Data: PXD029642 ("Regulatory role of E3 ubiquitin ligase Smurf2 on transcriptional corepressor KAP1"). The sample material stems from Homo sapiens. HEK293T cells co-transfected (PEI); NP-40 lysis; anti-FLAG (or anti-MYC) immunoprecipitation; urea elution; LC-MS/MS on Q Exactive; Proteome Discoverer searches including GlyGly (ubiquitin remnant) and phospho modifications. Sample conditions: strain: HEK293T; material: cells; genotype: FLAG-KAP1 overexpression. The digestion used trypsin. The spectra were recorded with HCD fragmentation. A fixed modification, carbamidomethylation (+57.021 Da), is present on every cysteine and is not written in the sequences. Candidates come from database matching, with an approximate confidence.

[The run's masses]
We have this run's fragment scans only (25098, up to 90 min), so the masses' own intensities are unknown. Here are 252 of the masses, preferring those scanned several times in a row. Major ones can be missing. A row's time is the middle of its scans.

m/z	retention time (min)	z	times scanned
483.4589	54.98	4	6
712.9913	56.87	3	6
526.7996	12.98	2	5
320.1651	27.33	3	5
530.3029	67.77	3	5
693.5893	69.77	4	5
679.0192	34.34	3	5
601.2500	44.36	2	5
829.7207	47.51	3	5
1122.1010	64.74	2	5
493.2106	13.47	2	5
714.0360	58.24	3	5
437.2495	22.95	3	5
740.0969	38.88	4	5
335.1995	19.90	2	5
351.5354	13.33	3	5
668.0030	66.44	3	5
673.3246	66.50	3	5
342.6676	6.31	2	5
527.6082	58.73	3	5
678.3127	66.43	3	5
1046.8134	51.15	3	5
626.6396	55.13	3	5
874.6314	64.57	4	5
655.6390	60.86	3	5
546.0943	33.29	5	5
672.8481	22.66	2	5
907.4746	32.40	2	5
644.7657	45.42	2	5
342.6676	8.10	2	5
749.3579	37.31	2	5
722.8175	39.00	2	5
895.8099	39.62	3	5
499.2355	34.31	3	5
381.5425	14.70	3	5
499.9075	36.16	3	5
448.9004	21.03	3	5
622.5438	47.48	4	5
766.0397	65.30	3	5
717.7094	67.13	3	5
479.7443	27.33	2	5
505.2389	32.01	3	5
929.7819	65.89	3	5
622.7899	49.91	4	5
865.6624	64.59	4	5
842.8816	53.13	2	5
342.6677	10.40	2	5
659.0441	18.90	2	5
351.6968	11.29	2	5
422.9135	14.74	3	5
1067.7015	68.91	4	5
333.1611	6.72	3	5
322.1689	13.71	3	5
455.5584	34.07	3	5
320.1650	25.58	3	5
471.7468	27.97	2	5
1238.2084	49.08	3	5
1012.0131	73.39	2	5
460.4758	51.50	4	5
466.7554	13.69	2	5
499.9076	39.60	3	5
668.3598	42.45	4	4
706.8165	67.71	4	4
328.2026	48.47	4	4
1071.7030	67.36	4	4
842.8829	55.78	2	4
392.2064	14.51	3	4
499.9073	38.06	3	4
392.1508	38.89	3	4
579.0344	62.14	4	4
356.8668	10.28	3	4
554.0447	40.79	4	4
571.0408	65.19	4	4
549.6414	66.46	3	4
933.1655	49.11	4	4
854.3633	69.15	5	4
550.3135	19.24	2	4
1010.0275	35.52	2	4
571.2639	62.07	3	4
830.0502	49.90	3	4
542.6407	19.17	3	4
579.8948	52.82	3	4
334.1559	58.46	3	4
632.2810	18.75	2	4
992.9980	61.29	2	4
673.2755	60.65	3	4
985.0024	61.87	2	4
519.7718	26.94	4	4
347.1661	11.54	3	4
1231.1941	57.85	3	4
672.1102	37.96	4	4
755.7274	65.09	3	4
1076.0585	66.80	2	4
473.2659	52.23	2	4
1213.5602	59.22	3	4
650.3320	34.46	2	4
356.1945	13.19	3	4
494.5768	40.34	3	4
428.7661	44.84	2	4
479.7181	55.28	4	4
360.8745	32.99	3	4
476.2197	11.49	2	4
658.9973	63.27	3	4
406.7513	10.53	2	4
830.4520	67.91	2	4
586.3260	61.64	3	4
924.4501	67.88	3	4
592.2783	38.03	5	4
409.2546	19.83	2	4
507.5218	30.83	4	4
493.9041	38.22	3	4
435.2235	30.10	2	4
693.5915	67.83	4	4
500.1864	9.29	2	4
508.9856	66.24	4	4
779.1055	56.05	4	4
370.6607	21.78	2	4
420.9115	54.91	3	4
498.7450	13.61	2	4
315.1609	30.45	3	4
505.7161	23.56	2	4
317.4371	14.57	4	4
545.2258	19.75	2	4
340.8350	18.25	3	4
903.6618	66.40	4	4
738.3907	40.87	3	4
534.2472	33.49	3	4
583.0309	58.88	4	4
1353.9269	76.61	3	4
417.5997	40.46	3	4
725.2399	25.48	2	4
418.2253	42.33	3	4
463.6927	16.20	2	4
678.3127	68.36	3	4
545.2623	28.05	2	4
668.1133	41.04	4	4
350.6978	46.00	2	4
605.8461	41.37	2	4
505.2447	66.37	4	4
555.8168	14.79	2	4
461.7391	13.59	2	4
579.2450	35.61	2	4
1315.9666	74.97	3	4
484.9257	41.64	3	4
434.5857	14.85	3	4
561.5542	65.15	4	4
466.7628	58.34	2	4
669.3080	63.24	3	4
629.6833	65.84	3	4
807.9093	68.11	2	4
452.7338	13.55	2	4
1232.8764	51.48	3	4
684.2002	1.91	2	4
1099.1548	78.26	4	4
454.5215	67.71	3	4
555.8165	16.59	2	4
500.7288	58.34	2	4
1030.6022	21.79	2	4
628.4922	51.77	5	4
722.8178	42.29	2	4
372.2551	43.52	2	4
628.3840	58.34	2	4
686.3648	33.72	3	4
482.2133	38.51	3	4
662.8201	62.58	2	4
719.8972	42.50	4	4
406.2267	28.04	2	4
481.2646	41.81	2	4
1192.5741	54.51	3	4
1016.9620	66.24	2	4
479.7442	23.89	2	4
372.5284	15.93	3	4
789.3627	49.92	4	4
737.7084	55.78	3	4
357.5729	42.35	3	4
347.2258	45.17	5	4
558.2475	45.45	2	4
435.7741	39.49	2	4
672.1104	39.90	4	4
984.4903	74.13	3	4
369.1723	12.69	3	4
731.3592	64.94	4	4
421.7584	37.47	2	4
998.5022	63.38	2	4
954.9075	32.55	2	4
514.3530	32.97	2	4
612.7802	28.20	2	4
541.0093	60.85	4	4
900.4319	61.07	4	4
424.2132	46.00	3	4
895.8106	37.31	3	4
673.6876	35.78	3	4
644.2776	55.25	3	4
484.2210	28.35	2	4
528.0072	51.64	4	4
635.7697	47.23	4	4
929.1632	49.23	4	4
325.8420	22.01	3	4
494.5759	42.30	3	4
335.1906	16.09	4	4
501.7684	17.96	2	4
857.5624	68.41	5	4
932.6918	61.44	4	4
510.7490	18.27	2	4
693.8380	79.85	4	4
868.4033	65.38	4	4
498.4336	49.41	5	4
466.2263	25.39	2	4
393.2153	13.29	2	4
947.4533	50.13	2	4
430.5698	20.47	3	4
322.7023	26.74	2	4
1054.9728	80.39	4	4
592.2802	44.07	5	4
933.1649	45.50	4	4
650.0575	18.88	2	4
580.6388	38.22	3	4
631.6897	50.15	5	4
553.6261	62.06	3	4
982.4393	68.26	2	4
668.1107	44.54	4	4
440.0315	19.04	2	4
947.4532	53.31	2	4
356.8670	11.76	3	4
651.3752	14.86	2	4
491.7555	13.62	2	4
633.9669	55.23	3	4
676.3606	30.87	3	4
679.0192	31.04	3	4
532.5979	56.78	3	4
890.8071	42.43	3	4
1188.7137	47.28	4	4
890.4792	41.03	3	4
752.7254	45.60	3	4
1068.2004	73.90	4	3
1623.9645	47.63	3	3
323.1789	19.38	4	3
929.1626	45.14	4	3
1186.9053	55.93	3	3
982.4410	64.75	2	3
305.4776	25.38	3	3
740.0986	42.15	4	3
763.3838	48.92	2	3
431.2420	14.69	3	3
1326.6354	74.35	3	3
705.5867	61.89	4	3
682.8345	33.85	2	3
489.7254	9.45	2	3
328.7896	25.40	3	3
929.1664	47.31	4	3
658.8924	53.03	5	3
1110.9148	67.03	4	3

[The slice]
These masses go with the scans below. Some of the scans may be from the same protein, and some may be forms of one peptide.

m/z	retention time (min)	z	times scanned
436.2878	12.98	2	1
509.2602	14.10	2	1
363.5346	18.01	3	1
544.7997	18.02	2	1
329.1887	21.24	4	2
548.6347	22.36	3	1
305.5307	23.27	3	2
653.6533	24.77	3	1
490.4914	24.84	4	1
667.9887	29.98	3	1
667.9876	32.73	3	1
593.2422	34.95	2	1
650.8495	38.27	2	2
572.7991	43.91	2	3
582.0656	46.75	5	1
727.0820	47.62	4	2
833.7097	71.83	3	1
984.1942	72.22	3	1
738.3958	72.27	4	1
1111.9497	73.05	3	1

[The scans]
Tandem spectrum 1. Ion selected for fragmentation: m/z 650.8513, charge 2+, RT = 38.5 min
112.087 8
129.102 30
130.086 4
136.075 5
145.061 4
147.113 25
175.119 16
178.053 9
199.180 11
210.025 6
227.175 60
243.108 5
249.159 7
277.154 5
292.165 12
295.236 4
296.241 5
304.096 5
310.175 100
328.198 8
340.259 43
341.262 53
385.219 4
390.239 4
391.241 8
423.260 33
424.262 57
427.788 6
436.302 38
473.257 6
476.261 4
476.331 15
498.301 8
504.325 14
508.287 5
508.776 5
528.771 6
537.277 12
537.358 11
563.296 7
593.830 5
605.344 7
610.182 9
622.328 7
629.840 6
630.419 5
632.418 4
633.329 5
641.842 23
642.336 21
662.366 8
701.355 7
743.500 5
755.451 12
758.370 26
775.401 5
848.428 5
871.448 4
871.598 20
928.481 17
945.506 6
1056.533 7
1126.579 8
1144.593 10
Potential peptides:
- GGIGAGLGGGLCRR - 99%
From: BTB/POZ domain-containing protein KCTD5 (KCTD5, Q9NXV2)
Ions assigned: y7-NH3 at 758.370, prec-H2O++ at 641.842, prec-NH3++ at 642.336, y9-NH3 at 928.481, y1 at 175.119, R-NH3 immonium at 112.087, b13 at 1126.579, y6-NH3 at 701.355, y11-NH3 at 1056.533, y9 at 945.506, y9++ at 473.257, y11-NH3++ at 528.771, y12++ at 593.830, y10++ at 508.776, y7 at 775.401, b7-H2O at 508.287

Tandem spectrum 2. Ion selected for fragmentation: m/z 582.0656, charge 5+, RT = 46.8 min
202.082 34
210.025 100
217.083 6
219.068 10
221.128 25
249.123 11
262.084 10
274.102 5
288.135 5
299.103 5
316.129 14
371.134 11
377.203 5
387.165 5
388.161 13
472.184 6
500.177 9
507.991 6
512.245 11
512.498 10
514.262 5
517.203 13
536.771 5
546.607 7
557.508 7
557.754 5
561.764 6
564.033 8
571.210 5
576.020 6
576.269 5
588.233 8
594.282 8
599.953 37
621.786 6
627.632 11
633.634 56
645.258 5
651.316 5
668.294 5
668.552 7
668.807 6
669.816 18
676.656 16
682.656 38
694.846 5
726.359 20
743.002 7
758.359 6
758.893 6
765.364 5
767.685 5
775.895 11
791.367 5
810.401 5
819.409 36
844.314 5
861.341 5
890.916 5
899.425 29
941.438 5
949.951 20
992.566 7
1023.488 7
Potential peptides:
- SNWEAGN(deam)TFTCSVLHEGLHNHHTEK - 75%
- SNWEAGNTFTCSVLHEGLHNHHTEK via the M+1 peak - 15%
The 1 Da shift has two readings: isotope or deamidation.
Ions assigned (top candidate): y16+++ at 633.634, y17+++ at 682.656, y15+++ at 599.953, y14++ at 819.409, b2 at 202.082, y15++ at 899.425, y12++ at 726.359, y16++ at 949.951, y11++ at 669.816, int. WE at 316.129, b3 at 388.161, b4 at 517.203, y4-NH3++ at 249.123, y13++ at 775.895, b3-NH3 at 371.134, int. TC at 262.084, b4-NH3 at 500.177, b5 at 588.233, y17++ at 1023.488, y14+++ at 546.607, int. N(deam)T at 217.083, y9++ at 536.771, y6 at 765.364, b8 at 861.341, int. GN(deam)T at 274.102, int. WEA at 387.165, int. WE-CO at 288.135, y3 at 377.203, b5-NH3 at 571.210, y4 at 514.262, y16-NH3++ at 941.438, y15-NH3++ at 890.916, b6 at 645.258, y5 at 651.316, b8-NH3 at 844.314, y14-H2O++ at 810.401

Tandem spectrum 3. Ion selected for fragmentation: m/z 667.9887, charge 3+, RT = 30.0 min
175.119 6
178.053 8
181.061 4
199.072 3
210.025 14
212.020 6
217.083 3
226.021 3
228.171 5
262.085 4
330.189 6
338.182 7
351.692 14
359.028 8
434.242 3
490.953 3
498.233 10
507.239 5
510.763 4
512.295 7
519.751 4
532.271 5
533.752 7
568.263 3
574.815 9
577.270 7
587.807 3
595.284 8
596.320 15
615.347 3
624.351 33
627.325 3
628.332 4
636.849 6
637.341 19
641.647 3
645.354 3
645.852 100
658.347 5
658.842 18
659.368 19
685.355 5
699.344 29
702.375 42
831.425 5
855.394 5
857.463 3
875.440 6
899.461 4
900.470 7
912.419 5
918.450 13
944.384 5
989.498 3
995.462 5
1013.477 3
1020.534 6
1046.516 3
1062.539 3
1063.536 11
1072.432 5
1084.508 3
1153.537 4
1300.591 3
Potential peptides:
- ELHNTPYGTASEPSEK(carb)AK - 30%
- ELHNTPYGTASEPSEKAK(carb) - 10%
The site of the modification is ambiguous.
From: BTB/POZ domain-containing protein KCTD5 (KCTD5, Q9NXV2), if the peptide is right
Ions assigned (top candidate): y6 at 702.375, y6++ at 351.692, y8 at 918.450, b9-H2O++ at 498.233, b5 at 595.284, b5-H2O at 577.270, b10-H2O++ at 533.752, y7 at 831.425, b7 at 855.394, b8 at 912.419, b9-H2O at 995.462, y6-NH3 at 685.355, b9++ at 507.239, b11-H2O at 1153.537, b10 at 1084.508, y9 at 989.498, b9 at 1013.477, b12 at 1300.591

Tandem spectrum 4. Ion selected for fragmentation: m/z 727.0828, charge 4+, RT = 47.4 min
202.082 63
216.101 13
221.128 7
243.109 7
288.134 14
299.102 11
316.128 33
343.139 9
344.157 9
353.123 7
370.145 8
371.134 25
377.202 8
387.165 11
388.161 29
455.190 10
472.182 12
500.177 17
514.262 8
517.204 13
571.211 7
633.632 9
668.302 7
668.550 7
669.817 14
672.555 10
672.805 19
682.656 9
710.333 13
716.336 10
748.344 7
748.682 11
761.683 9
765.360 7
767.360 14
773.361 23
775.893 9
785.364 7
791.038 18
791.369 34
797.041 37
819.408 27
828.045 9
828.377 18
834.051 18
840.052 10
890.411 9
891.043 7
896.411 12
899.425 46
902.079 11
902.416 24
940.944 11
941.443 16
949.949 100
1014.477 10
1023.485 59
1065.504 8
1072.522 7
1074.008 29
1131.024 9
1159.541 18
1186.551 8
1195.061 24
Potential peptides:
- SNWEAGNTFTCSVLHEGLHNHHTEK - 99%
Ions assigned: y16++ at 949.949, b2 at 202.082, y17++ at 1023.485, y15++ at 899.425, y21+++ at 797.041, int. WE at 316.128, y18++ at 1074.008, b3 at 388.161, y14++ at 819.408, b3-NH3 at 371.134, y7 at 902.416, y21++ at 1195.061, y20+++ at 773.361, y20++ at 1159.541, b4-NH3 at 500.177, y16-NH3++ at 941.443, y11++ at 669.817, int. WE-CO at 288.134, b4 at 517.204, y23+++ at 902.079, int. WEA at 387.165, y16-H2O++ at 940.944, y17-H2O++ at 1014.477, y18+++ at 716.336, y22+++ at 840.052, int. AGNT at 344.157, y17+++ at 682.656, y13++ at 775.893, y15-H2O++ at 890.411, y19++ at 1131.024, y16+++ at 633.632, y4 at 514.262, y21-NH3++ at 1186.551, y3 at 377.202, y18-NH3++ at 1065.504, b3-H2O at 370.145, b5-NH3 at 571.211, y9 at 1072.522, y6 at 765.360, int. AGN at 243.109, y6-NH3 at 748.344

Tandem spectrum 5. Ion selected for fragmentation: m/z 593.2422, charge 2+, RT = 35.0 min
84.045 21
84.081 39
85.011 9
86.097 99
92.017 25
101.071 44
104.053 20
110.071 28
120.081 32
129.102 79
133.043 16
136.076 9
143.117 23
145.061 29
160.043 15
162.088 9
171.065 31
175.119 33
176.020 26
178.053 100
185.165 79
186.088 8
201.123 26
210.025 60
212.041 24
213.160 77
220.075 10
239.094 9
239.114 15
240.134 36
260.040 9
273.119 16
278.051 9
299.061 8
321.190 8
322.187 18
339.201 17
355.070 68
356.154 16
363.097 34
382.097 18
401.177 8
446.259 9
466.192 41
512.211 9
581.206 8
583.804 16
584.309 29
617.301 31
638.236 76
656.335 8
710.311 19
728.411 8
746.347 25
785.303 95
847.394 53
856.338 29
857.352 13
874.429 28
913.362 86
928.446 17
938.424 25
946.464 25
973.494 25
Potential peptides:
- CSDLEGSDFR - 90%
From: Zinc finger protein 565 (ZNF565, Q8N9K5)
Ions assigned: L/I immonium at 86.097, b3 at 363.097, y1 at 175.119, F immonium at 120.081, y8 at 938.424, E-H2O immonium at 84.045, y6 at 710.311, y2 at 322.187, a1 at 133.043, a2 at 220.075

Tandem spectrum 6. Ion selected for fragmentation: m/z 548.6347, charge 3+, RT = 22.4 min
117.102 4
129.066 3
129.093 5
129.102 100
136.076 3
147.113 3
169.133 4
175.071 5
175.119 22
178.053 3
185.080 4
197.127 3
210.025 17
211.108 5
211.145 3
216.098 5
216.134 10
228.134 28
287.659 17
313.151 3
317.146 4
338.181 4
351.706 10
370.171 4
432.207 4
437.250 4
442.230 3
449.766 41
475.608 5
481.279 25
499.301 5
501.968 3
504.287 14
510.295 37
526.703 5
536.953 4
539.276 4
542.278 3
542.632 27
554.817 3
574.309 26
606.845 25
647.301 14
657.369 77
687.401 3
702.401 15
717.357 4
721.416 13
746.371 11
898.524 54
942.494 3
Potential peptides:
- DSKTSQVPVKHVYR - 99%
From: BTB/POZ domain-containing protein KCTD5 (KCTD5, Q9NXV2)
Ions assigned: y11++ at 657.369, y7 at 898.524, y7++ at 449.766, int. QV at 228.134, prec-H2O+++ at 542.632, y4 at 574.309, y10++ at 606.845, y12+++ at 481.279, y1 at 175.119, y4++ at 287.659, y5 at 702.401, b6 at 647.301, y12++ at 721.416, b7 at 746.371, y5++ at 351.706, int. SK at 216.134, a2 at 175.071, int. SQ at 216.098, y8++ at 499.301, b4 at 432.207, int. TSQ at 317.146, int. VP-CO at 169.133, y3 at 437.250, y2 at 338.181, Y immonium at 136.076, b9 at 942.494, y9-NH3++ at 554.817, int. VP at 197.127, b3-H2O at 313.151

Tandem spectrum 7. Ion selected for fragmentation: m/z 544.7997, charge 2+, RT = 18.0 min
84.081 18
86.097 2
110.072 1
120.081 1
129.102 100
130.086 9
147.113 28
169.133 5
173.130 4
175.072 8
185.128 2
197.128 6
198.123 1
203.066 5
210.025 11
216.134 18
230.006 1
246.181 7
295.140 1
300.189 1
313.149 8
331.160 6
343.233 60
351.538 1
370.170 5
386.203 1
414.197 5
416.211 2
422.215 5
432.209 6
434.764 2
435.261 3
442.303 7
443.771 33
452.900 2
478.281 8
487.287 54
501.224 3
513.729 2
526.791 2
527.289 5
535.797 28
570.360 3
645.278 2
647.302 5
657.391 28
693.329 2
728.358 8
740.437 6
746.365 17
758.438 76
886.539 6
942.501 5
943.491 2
Against scan 6, this peptide measures about 555.30 Da lighter. Shared peaks include scan 6's b4, b6 and b7. Shifted by that mass, divided by the ion's charge: scan 6's y7 to 343.233 (y3 here), y12++ to 443.771 (y8++ here).
Potential peptides:
- DSKTSQVPVK - 99%
From: BTB/POZ domain-containing protein KCTD5 (KCTD5, Q9NXV2)
Ions assigned: y1-H2O at 129.102, y7 at 758.438, y3 at 343.233, y9++ at 487.287, y8++ at 443.771, y6 at 657.391, prec-H2O++ at 535.797, y1 at 147.113, int. SK at 216.134, K-NH3 immonium at 84.081, b7 at 746.365, y1-NH3 at 130.086, b3-H2O at 313.149, y9-H2O++ at 478.281, a2 at 175.072, b7-H2O at 728.358, y4 at 442.303, y2 at 246.181, b4 at 432.209, int. VP at 197.128, y8 at 886.539, b3 at 331.160, y7-H2O at 740.437, b2 at 203.066, int. VP-CO at 169.133, b8++ at 422.215, b4-H2O at 414.197, b6 at 647.302, y8-NH3++ at 435.261, y5 at 570.360, b5-H2O at 501.224, y8-H2O++ at 434.764, int. TSQV at 416.211, int. SK-H2O at 198.123

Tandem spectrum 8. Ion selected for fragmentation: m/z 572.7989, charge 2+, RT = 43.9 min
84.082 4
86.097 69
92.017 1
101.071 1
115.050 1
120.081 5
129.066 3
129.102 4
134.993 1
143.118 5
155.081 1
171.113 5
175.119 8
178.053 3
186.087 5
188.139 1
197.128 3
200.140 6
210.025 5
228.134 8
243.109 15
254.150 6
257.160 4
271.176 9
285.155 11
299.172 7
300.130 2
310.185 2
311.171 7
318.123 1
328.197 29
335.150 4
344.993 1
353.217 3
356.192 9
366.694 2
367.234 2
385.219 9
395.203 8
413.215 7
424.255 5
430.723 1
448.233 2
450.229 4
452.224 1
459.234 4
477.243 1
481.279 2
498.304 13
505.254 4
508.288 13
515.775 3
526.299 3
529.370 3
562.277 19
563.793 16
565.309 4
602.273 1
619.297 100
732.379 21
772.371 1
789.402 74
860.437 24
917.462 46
Against scan 1, this peptide measures about 156.10 Da lighter. Recurring here: that scan's y1. Moved by the same mass, divided by the ion's charge: that scan's y7 to 619.297 (y6 here), y9 to 789.402 (y8 here), y9++ to 395.203 (y8++ here), y10++ to 430.723 (y9++ here), y12++ to 515.775 (y11++ here).
Potential peptides:
- GGIGAGLGGGLCR - 99%
From: BTB/POZ domain-containing protein KCTD5 (KCTD5, Q9NXV2)
Ions assigned: y6 at 619.297, y8 at 789.402, L/I immonium at 86.097, y10 at 917.462, a5 at 328.197, y9 at 860.437, y7 at 732.379, y5 at 562.277, prec-H2O++ at 563.793, a7 at 498.304, b7-H2O at 508.288, b4 at 285.155, b5 at 356.192, a6 at 385.219, y8++ at 395.203, y1 at 175.119, b3 at 228.134, b6 at 413.215, int. GIGA at 299.172, a3 at 200.140, int. GI-CO at 143.118, int. GI at 171.113, int. GAG at 186.087, y4 at 505.254, y10++ at 459.234, b8-H2O at 565.309, a4 at 257.160, y2 at 335.150, y11++ at 515.775, b7 at 526.299, int. GA at 129.066, y3 at 448.233, y7++ at 366.694, y2-NH3 at 318.123, y6-NH3 at 602.273, y8-NH3 at 772.371, int. GA-CO at 101.071, b2 at 115.050, y9++ at 430.723

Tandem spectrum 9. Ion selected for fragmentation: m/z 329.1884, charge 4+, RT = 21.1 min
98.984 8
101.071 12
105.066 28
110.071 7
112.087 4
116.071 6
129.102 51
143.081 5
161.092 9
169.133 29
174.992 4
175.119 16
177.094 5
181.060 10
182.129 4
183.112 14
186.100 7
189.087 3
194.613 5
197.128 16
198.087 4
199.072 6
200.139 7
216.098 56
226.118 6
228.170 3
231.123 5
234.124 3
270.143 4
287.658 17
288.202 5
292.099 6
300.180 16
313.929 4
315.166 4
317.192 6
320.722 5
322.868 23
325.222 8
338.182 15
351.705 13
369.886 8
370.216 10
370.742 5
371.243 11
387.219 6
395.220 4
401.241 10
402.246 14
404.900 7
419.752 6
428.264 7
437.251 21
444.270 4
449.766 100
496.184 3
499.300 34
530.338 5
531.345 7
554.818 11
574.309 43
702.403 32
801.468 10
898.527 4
Against scan 6, the neutral mass is about 330.16 Da lighter. Recurring here: scan 6's y3, y4, y4++, y5, y5++, y7, y7++ and y8++.
Potential peptides:
- TSQVPVKHVYR - 99%
From: BTB/POZ domain-containing protein KCTD5 (KCTD5, Q9NXV2)
Ions assigned: y7++ at 449.766, int. SQ at 216.098, y4 at 574.309, y8++ at 499.300, y5 at 702.403, int. VP-CO at 169.133, y3 at 437.251, y4++ at 287.658, int. VP at 197.128, y1 at 175.119, y7+++ at 300.180, y2 at 338.182, y5++ at 351.705, Q immonium at 101.071, y9-NH3++ at 554.818, y6 at 801.468, y6++ at 401.241, a2 at 161.092, int. PVK at 325.222, y10+++ at 404.900, H immonium at 110.071, R-NH3 immonium at 112.087, int. SQ-H2O at 198.087, y7 at 898.527, int. SQV at 315.166, b2 at 189.087, int. VK at 228.170

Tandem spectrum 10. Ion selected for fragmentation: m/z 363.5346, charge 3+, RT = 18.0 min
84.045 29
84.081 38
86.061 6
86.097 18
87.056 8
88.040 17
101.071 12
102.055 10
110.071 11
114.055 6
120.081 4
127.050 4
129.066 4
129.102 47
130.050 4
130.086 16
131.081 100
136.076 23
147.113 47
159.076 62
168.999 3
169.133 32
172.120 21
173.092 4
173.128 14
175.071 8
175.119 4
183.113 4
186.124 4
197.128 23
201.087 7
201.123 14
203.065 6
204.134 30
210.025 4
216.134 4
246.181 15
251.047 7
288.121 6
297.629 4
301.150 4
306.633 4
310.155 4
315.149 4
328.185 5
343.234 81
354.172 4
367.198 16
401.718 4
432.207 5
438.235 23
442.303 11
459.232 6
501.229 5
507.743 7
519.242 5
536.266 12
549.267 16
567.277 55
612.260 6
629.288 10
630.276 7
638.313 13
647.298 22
The same neutral mass as scan 7, in a different charge state and at about the same time. The peaks in common include that scan's b2, b4, b6, y1, y2, y3 and y4.
Potential peptides:
- DSKTSQVPVK - 99%
From: BTB/POZ domain-containing protein KCTD5 (KCTD5, Q9NXV2)
Ions assigned: y3 at 343.234, y1 at 147.113, y1-H2O at 129.102, K-NH3 immonium at 84.081, Q-NH3 immonium at 84.045, b6 at 647.298, y3++ at 172.120, a1 at 88.040, y1-NH3 at 130.086, y2 at 246.181, Q immonium at 101.071, y4 at 442.303, b6-H2O at 629.288, a2 at 175.071, b6-NH3 at 630.276, b2 at 203.065, b5-H2O at 501.229, b5 at 519.242, b4 at 432.207, b6-H2O++ at 315.149

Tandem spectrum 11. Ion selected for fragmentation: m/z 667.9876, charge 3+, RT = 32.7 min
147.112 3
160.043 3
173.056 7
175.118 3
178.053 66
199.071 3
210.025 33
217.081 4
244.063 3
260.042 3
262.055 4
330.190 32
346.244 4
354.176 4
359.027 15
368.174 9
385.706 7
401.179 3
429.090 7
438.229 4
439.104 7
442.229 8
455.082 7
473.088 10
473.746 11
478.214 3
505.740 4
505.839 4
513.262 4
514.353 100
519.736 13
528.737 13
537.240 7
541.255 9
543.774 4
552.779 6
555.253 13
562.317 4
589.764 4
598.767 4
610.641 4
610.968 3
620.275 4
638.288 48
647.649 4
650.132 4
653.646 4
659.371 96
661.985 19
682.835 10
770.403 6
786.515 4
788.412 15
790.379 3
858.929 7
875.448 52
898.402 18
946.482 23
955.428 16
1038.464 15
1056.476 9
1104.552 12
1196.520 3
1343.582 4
Potential peptides:
- (carb)-ELHNTPYGTASEPSEKAK - 90%
From: BTB/POZ domain-containing protein KCTD5 (KCTD5, Q9NXV2)
Ions assigned: y6 at 659.371, y8 at 875.448, b5 at 638.288, y6++ at 330.190, y9 at 946.482, prec-H2O+++ at 661.985, b7 at 898.402, b8 at 955.428, y7 at 788.412, b9-H2O at 1038.464, b10-H2O++ at 555.253, b9-H2O++ at 519.736, b9++ at 528.737, y11 at 1104.552, y9++ at 473.746, y13++ at 682.835, b9 at 1056.476, b6++ at 368.174, int. PSEK at 442.229, b1 at 173.056, b4 at 537.240, y7-H2O++ at 385.706, y11++ at 552.779, y7-H2O at 770.403, b11-H2O++ at 598.767, b5-H2O at 620.275, y5 at 562.317, y17+++ at 610.641, b12 at 1343.582, int. SE at 217.081, int. PSEKA at 513.262, y11-H2O++ at 543.774, y3 at 346.244, y8++ at 438.229, b8++ at 478.214, y15++ at 790.379, y1 at 147.112, int. SE-H2O at 199.071, b11-H2O at 1196.520

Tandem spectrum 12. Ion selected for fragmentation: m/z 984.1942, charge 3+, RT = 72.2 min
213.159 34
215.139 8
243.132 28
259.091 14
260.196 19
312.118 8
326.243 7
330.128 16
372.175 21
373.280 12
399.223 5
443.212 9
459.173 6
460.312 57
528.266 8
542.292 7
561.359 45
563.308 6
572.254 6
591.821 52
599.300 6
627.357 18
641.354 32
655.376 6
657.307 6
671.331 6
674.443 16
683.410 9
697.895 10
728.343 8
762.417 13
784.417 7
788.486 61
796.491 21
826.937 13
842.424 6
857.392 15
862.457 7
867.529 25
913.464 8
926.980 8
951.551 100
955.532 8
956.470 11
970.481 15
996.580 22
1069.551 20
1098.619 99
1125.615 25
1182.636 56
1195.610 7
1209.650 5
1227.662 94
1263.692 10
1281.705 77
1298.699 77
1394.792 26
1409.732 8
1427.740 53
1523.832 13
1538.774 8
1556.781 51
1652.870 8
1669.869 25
Potential peptides:
- LVINKDLAEEGVLEEAEFYNITSLIK - 99%
From: BTB/POZ domain-containing protein KCTD5 (KCTD5, Q9NXV2)
Ions assigned: y8 at 951.551, y9 at 1098.619, y10 at 1227.662, b12 at 1281.705, y11 at 1298.699, y7 at 788.486, y4 at 460.312, b11 at 1182.636, y12 at 1427.740, b11++ at 591.821, y13 at 1556.781, y5 at 561.359, b2 at 213.159, b12++ at 641.354, int. LE at 243.132, b13 at 1394.792, b8 at 867.529, y14 at 1669.869, b10 at 1125.615, b7 at 796.491, int. LEE at 372.175, y2 at 260.196, int. AEE at 330.128, y6 at 674.443, int. EE at 259.091, b14 at 1523.832, b15++ at 826.937, b14++ at 762.417, y3 at 373.280, b13++ at 697.895, b12-H2O at 1263.692, int. LAEE at 443.212, b6 at 683.410, int. AEE-H2O at 312.118, b15 at 1652.870, b17++ at 926.980, y13-H2O at 1538.774, y12-H2O at 1409.732, int. IT at 215.139, b21++ at 1195.610, b16++ at 862.457, b3 at 326.243, b10++ at 563.308, int. EEAE at 459.173, y10-H2O at 1209.650, int. EGVL at 399.223

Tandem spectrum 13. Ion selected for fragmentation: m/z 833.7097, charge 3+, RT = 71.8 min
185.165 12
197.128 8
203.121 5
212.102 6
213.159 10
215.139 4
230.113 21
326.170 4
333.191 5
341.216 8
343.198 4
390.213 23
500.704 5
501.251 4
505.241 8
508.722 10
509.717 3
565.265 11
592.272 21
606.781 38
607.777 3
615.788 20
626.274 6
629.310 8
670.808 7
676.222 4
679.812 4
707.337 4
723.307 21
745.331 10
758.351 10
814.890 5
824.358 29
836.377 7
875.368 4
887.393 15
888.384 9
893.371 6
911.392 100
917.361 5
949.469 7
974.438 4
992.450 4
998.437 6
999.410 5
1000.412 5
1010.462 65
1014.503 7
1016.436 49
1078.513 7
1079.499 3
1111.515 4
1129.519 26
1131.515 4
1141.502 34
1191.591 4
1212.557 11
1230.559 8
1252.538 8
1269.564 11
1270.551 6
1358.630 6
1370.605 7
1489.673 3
Potential peptides:
- VLQCQEEELTQMVSTMSDGWK - 99%
From: BTB/POZ domain-containing protein KCTD5 (KCTD5, Q9NXV2) (or a close relative)
Ions assigned: y8 at 911.392, y9 at 1010.462, b8 at 1016.436, y10 at 1141.502, y7 at 824.358, b9 at 1129.519, y3 at 390.213, int. TQ at 230.113, y6 at 723.307, y5 at 592.272, b7 at 887.393, a2 at 185.165, y11 at 1269.564, b10-H2O at 1212.557, b2 at 213.159, b6 at 758.351, int. LT-H2O at 197.128, y4 at 505.241, b5 at 629.310, b3 at 341.216, b10 at 1230.559, y11-NH3 at 1252.538, y12 at 1370.605, int. TQ-H2O at 212.102, b11 at 1358.630, b8-H2O at 998.437, y8-H2O at 893.371, y11-H2O++ at 626.274, y2 at 333.191, b8-NH3 isotope at 1000.412, b8-NH3 at 999.410, y9-H2O at 992.450, int. LTQ at 343.198, b9-H2O at 1111.515, b4 at 501.251, int. LT at 215.139, b12 at 1489.673

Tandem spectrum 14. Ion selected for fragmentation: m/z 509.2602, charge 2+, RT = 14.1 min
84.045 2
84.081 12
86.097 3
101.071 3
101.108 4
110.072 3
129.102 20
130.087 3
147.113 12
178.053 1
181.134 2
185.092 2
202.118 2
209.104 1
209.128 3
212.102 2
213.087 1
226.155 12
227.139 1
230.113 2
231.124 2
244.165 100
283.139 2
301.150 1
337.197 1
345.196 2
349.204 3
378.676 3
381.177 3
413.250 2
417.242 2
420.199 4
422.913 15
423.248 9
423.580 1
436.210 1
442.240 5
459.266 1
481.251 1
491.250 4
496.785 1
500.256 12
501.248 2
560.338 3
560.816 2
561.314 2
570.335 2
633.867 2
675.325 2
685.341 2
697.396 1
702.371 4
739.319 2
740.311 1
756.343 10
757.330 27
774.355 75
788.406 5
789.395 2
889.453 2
Potential peptides:
- QTLCRDPK - 99%
From: BTB/POZ domain-containing protein KCTD5 (KCTD5, Q9NXV2)
Ions assigned: y2 at 244.165, b6 at 774.355, b6-NH3 at 757.330, y1-H2O at 129.102, prec-H2O++ at 500.256, y2-H2O at 226.155, K-NH3 immonium at 84.081, y1 at 147.113, b6-H2O at 756.343, y6 at 788.406, K immonium at 101.108, L/I immonium at 86.097, a1 at 101.071, b6-H2O++ at 378.676, y1-NH3 at 130.087, y7 at 889.453, b2 at 230.113, y5 at 675.325, Q-NH3 immonium at 84.045, b2-H2O at 212.102, a2 at 202.118, b7++ at 436.210, y2-NH3 at 227.139, b2-NH3 at 213.087

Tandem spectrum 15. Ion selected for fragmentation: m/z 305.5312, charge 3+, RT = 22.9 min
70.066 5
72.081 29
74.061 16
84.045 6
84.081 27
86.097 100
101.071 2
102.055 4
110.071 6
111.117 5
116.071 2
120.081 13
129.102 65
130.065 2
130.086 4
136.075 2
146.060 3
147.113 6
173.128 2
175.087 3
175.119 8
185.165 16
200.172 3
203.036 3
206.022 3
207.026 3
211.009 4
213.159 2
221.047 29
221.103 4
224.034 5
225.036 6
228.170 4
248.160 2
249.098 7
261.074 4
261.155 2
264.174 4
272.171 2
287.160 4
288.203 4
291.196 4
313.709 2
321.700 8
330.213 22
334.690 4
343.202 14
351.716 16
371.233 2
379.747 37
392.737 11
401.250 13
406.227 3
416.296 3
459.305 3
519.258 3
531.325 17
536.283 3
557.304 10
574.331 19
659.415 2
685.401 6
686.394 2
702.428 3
Potential peptides:
- LVKDK(carb)IR - 85%
From: BTB/POZ domain-containing protein KCTD5 (KCTD5, Q9NXV2) (or a close relative)
Ions assigned: L/I immonium at 86.097, V immonium at 72.081, K-NH3 immonium at 84.081, y4 at 574.331, y5++ at 351.716, a2 at 185.165, y5-NH3++ at 343.202, y6++ at 401.250, y6-NH3++ at 392.737, y4-NH3 at 557.304, y1 at 175.119, y5-NH3 at 685.401, y2 at 288.203, int. VK at 228.170, y5 at 702.428, y3 at 459.305, b2 at 213.159

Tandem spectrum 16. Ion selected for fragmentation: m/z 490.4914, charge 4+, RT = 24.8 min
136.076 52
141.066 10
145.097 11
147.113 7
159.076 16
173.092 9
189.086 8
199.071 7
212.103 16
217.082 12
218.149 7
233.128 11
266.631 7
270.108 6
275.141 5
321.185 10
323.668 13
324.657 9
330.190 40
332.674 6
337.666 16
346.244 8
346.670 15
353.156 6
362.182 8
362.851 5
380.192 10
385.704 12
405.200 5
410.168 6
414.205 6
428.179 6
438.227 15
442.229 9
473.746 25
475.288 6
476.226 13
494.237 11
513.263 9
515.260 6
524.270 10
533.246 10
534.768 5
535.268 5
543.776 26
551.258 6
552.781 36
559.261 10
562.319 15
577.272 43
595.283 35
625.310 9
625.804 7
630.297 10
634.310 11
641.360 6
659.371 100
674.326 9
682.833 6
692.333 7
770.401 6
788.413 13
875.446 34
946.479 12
Compared with scan 11, the neutral mass is about 43.00 Da lighter. Recurring here: that scan's y6++, y7, y8, y8++, y9, y9++, y11++ and y13++. Shifted by that mass, divided by the ion's charge: scan 11's b4 to 494.237, b5 to 595.283, b6++ to 346.670.
Potential peptides:
- ELHNTPYGTASEPSEKAK - 99%
From: BTB/POZ domain-containing protein KCTD5 (KCTD5, Q9NXV2)
Ions assigned: y6 at 659.371, Y immonium at 136.076, b5-H2O at 577.272, y6++ at 330.190, y11++ at 552.781, b5 at 595.283, y8 at 875.446, y11-H2O++ at 543.776, y9++ at 473.746, b6-H2O++ at 337.666, int. GT at 159.076, y8++ at 438.227, b6++ at 346.670, y5 at 562.319, b4-H2O at 476.226, y7 at 788.413, y7-H2O++ at 385.704, int. SE at 217.082, y9 at 946.479, int. TA-CO at 145.097, b4 at 494.237, y12++ at 634.310, b3 at 380.192, int. GT-H2O at 141.066, y10++ at 524.270, y6-H2O++ at 321.185, y12-H2O++ at 625.310, b6-H2O at 674.326, int. PSEK at 442.229, int. PSEKA at 513.263, int. TA at 173.092, b3-H2O at 362.182, int. SE-CO at 189.086, y3 at 346.244, y12-NH3++ at 625.804, b6 at 692.333, int. SE-H2O at 199.071, y1 at 147.113, y2 at 218.149, y4 at 475.288, int. HNT at 353.156, y6-H2O at 641.360, y10-H2O++ at 515.260, y13++ at 682.833, y7-H2O at 770.401

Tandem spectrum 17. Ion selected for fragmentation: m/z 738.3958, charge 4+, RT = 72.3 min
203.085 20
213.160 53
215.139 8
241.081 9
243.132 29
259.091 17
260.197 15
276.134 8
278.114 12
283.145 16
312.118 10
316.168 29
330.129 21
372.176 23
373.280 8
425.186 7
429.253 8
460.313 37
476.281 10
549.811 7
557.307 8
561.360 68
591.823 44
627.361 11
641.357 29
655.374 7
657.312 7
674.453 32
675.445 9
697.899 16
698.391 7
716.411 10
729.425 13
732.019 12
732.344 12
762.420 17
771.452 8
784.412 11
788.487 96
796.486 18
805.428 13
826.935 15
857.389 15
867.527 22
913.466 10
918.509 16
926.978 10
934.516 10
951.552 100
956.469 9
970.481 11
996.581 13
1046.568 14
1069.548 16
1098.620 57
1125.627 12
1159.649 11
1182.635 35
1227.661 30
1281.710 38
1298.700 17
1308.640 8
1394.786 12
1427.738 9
Same neutral mass as scan 12, in a different charge state and at about the same time. Recurring here: scan 12's y5, y6, y7, y8, y9, y10, y11 and y12.
Potential peptides:
- LVINKDLAEEGVLEEAEFYNITSLIK - 99%
From: BTB/POZ domain-containing protein KCTD5 (KCTD5, Q9NXV2)
Ions assigned: y8 at 951.552, y7 at 788.487, y5 at 561.360, y9 at 1098.620, b2 at 213.160, b11++ at 591.823, b12 at 1281.710, y4 at 460.313, b11 at 1182.635, y6 at 674.453, y10 at 1227.661, b12++ at 641.357, int. LE at 243.132, int. LEE at 372.176, b8 at 867.527, int. AEE at 330.129, b7 at 796.486, int. EE at 259.091, b14++ at 762.420, y11 at 1298.700, b13++ at 697.899, b15++ at 826.935, y2 at 260.197, b9 at 996.581, b10 at 1125.627, b13 at 1394.786, int. YN at 278.114, b17++ at 926.978, y8++ at 476.281, int. AEE-H2O at 312.118, y8-NH3 at 934.516, y12 at 1427.738, int. EE-H2O at 241.081, y3 at 373.280, int. IT at 215.139, y7-NH3 at 771.452, y9++ at 549.811

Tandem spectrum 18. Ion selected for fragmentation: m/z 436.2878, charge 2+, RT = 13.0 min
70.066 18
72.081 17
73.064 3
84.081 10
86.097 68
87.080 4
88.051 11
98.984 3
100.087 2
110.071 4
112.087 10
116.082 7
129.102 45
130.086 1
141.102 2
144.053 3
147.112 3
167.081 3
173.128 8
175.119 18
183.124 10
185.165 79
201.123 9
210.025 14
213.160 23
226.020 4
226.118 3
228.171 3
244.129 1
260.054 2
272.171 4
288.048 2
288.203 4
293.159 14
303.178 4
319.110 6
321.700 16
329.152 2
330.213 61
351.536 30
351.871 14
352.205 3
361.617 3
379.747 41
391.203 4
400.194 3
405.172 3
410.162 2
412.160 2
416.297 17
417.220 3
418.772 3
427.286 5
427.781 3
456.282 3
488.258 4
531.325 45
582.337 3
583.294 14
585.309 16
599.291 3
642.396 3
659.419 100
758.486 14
Relative to scan 15, this peptide measures about 43.01 Da lighter. Shared peaks include scan 15's b2, y1 and y2. Moved by the same mass, divided by the ion's charge: that scan's y3 to 416.297, y4 to 531.325, y5 to 659.419, y5++ to 330.213, y6++ to 379.747.
Potential peptides:
- LVKDKIR - 99%
From: BTB/POZ domain-containing protein KCTD5 (KCTD5, Q9NXV2) (or a close relative)
Ions assigned: y5 at 659.419, a2 at 185.165, L/I immonium at 86.097, y5++ at 330.213, y4 at 531.325, y6++ at 379.747, b2 at 213.160, y1 at 175.119, V immonium at 72.081, y3 at 416.297, y5-NH3++ at 321.700, y6 at 758.486, K-NH3 immonium at 84.081, R-NH3 immonium at 112.087, prec-H2O++ at 427.286, y2 at 288.203, int. VK at 228.171, b4 at 456.282, y5-NH3 at 642.396, int. KD at 244.129

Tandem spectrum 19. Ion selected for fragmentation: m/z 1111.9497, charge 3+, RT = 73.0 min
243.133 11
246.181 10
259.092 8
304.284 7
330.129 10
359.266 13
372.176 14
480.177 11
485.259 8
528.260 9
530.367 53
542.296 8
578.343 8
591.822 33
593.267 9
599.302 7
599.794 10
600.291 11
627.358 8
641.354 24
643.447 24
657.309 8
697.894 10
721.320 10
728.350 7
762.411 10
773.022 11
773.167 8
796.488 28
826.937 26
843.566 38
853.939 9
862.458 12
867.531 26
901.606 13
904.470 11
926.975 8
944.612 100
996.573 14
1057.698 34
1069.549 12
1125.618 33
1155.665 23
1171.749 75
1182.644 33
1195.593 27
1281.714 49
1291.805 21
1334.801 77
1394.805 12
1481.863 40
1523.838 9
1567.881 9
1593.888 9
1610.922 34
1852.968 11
Compared with scan 12, the neutral mass is about 383.27 Da heavier. The peaks in common include that scan's b13, b13++, b14, b14++, b15++, b16++, b17++ and b21++. Moved by the same mass: scan 12's y2 to 643.447 (y5 here), y4 to 843.566 (y7 here), y5 to 944.612 (y8 here), y6 to 1057.698 (y9 here), y7 to 1171.749 (y10 here).
Potential peptides:
- LVINKDLAEEGVLEEAEFYNITSLIK(carb)LVK - 90%
From: BTB/POZ domain-containing protein KCTD5 (KCTD5, Q9NXV2)
Ions assigned: y8 at 944.612, y11 at 1334.801, y10 at 1171.749, y4 at 530.367, b12 at 1281.714, y12 at 1481.863, y7 at 843.566, y9 at 1057.698, y13 at 1610.922, b10 at 1125.618, b11++ at 591.822, b11 at 1182.644, b7 at 796.488, b21++ at 1195.593, b15++ at 826.937, b8 at 867.531, b12++ at 641.354, y5 at 643.447, b9 at 996.573, int. LEE at 372.176, y3 at 359.266, b13 at 1394.805, b16++ at 862.458, int. LE at 243.133, b17 at 1852.968, b14++ at 762.411, y2 at 246.181, b13++ at 697.894, int. AEE at 330.129, b14 at 1523.838, y13-NH3 at 1593.888, b16-NH3++ at 853.939, b17++ at 926.975, int. EE at 259.092

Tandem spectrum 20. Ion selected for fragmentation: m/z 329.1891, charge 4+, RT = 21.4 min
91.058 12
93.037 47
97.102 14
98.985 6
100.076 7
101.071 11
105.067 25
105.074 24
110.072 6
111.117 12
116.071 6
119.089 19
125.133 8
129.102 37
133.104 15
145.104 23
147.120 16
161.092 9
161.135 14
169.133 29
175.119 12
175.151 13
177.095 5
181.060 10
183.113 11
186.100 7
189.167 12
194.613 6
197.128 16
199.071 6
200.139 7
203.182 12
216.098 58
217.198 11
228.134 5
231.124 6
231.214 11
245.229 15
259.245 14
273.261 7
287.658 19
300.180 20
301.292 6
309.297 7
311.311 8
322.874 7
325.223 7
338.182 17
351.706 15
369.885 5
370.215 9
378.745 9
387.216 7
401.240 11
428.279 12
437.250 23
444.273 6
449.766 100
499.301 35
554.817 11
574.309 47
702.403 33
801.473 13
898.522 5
The same precursor as scan 9 and at about the same time. Recurring here: that scan's y5, y5++, y6, y6++, y7, y7++, y7+++ and y8++.
Potential peptides:
- TSQVPVKHVYR - 99%
From: BTB/POZ domain-containing protein KCTD5 (KCTD5, Q9NXV2)
Ions assigned: y7++ at 449.766, y4 at 574.309, y8++ at 499.301, y5 at 702.403, y3 at 437.250, y7+++ at 300.180, y4++ at 287.658, y2 at 338.182, y5++ at 351.706, y6 at 801.473, y1 at 175.119, y9-NH3++ at 554.817, y6++ at 401.240, Q immonium at 101.071, a2 at 161.092, int. PVK at 325.223, H immonium at 110.072, y7 at 898.522

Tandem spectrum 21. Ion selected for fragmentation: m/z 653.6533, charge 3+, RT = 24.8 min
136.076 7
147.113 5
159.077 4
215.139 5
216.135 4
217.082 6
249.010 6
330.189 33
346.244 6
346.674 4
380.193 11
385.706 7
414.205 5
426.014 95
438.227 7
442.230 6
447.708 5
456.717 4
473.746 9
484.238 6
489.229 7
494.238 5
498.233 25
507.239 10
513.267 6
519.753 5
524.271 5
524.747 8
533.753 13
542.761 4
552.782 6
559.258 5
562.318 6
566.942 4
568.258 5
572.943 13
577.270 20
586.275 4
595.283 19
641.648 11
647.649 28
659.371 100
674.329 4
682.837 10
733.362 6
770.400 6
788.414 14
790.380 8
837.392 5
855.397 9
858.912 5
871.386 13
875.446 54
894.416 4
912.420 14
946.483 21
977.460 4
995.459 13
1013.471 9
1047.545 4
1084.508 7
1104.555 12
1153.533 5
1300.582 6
The same neutral mass as scan 16, in a different charge state and at about the same time. Shared peaks include scan 16's y7, y8, y8++, y9, y9++, y10++, y11++ and y13++.
Potential peptides:
- ELHNTPYGTASEPSEKAK - 99%
From: BTB/POZ domain-containing protein KCTD5 (KCTD5, Q9NXV2)
Ions assigned: y6 at 659.371, y8 at 875.446, y6++ at 330.189, prec-H2O+++ at 647.649, b9-H2O++ at 498.233, y9 at 946.483, b5-H2O at 577.270, b5 at 595.283, b8 at 912.420, y7 at 788.414, y16+++ at 572.943, b10-H2O++ at 533.753, b9-H2O at 995.459, y11 at 1104.555, b3 at 380.193, b9++ at 507.239, y13++ at 682.837, b7 at 855.397, b9 at 1013.471, y9++ at 473.746, y15++ at 790.380, y7-H2O++ at 385.706, Y immonium at 136.076, b10 at 1084.508, y8++ at 438.227, y5 at 562.318, int. SE at 217.082, int. PSEK at 442.230, y14++ at 733.362, b12 at 1300.582, y11++ at 552.782, y7-H2O at 770.400, int. PSEKA at 513.267, y3 at 346.244, b7-H2O at 837.392, y1 at 147.113, y10++ at 524.271, b11-H2O at 1153.533, b4 at 494.238, y16++ at 858.912, a2 at 215.139, b8-H2O++ at 447.708, b6-H2O at 674.329, b10++ at 542.761, b11++ at 586.275, b6++ at 346.674, b8++ at 456.717, b8-H2O at 894.416, int. GT at 159.077

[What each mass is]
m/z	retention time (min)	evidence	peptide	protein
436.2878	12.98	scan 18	LVKDKIR	KCTD5 (or a close relative)
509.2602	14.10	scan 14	QTLCRDPK	KCTD5
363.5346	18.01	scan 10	DSKTSQVPVK	KCTD5
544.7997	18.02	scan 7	DSKTSQVPVK	KCTD5
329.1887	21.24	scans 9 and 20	TSQVPVKHVYR	KCTD5
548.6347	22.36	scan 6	DSKTSQVPVKHVYR	KCTD5
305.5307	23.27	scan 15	LVKDK(carb)IR	KCTD5 (or a close relative)
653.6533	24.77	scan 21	ELHNTPYGTASEPSEKAK	KCTD5
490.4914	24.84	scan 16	ELHNTPYGTASEPSEKAK	KCTD5
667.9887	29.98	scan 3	ELHNTPYGTASEPSEK(carb)AK (only a guess)	KCTD5, if the peptide is right
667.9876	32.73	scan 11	(carb)-ELHNTPYGTASEPSEKAK	KCTD5
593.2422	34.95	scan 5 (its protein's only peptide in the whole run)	CSDLEGSDFR	ZNF565 (rests on one peptide)
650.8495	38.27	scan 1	GGIGAGLGGGLCRR	KCTD5
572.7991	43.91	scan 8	GGIGAGLGGGLCR	KCTD5
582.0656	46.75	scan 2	SNWEAGN(deam)TFTCSVLHEGLHNHHTEK (uncertain)	-
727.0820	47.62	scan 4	SNWEAGNTFTCSVLHEGLHNHHTEK	-
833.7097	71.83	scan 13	VLQCQEEELTQMVSTMSDGWK	KCTD5 (or a close relative)
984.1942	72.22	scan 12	LVINKDLAEEGVLEEAEFYNITSLIK	KCTD5
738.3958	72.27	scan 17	LVINKDLAEEGVLEEAEFYNITSLIK	KCTD5
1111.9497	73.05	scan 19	LVINKDLAEEGVLEEAEFYNITSLIK(carb)LVK	KCTD5

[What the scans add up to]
- Scans 1, 6, 7, 8, 9, 10, 11, 12, 13, 14, 15, 16, 17, 18, 19, 20 and 21: 11 peptides of BTB/POZ domain-containing protein KCTD5 (KCTD5, Q9NXV2). These scans cover residues 14-27, 60-67, 111-143, 146-180 and 208-225 of its 234 residues. 2 of the peptides could also come from a close relative. Scan 3 may belong here too.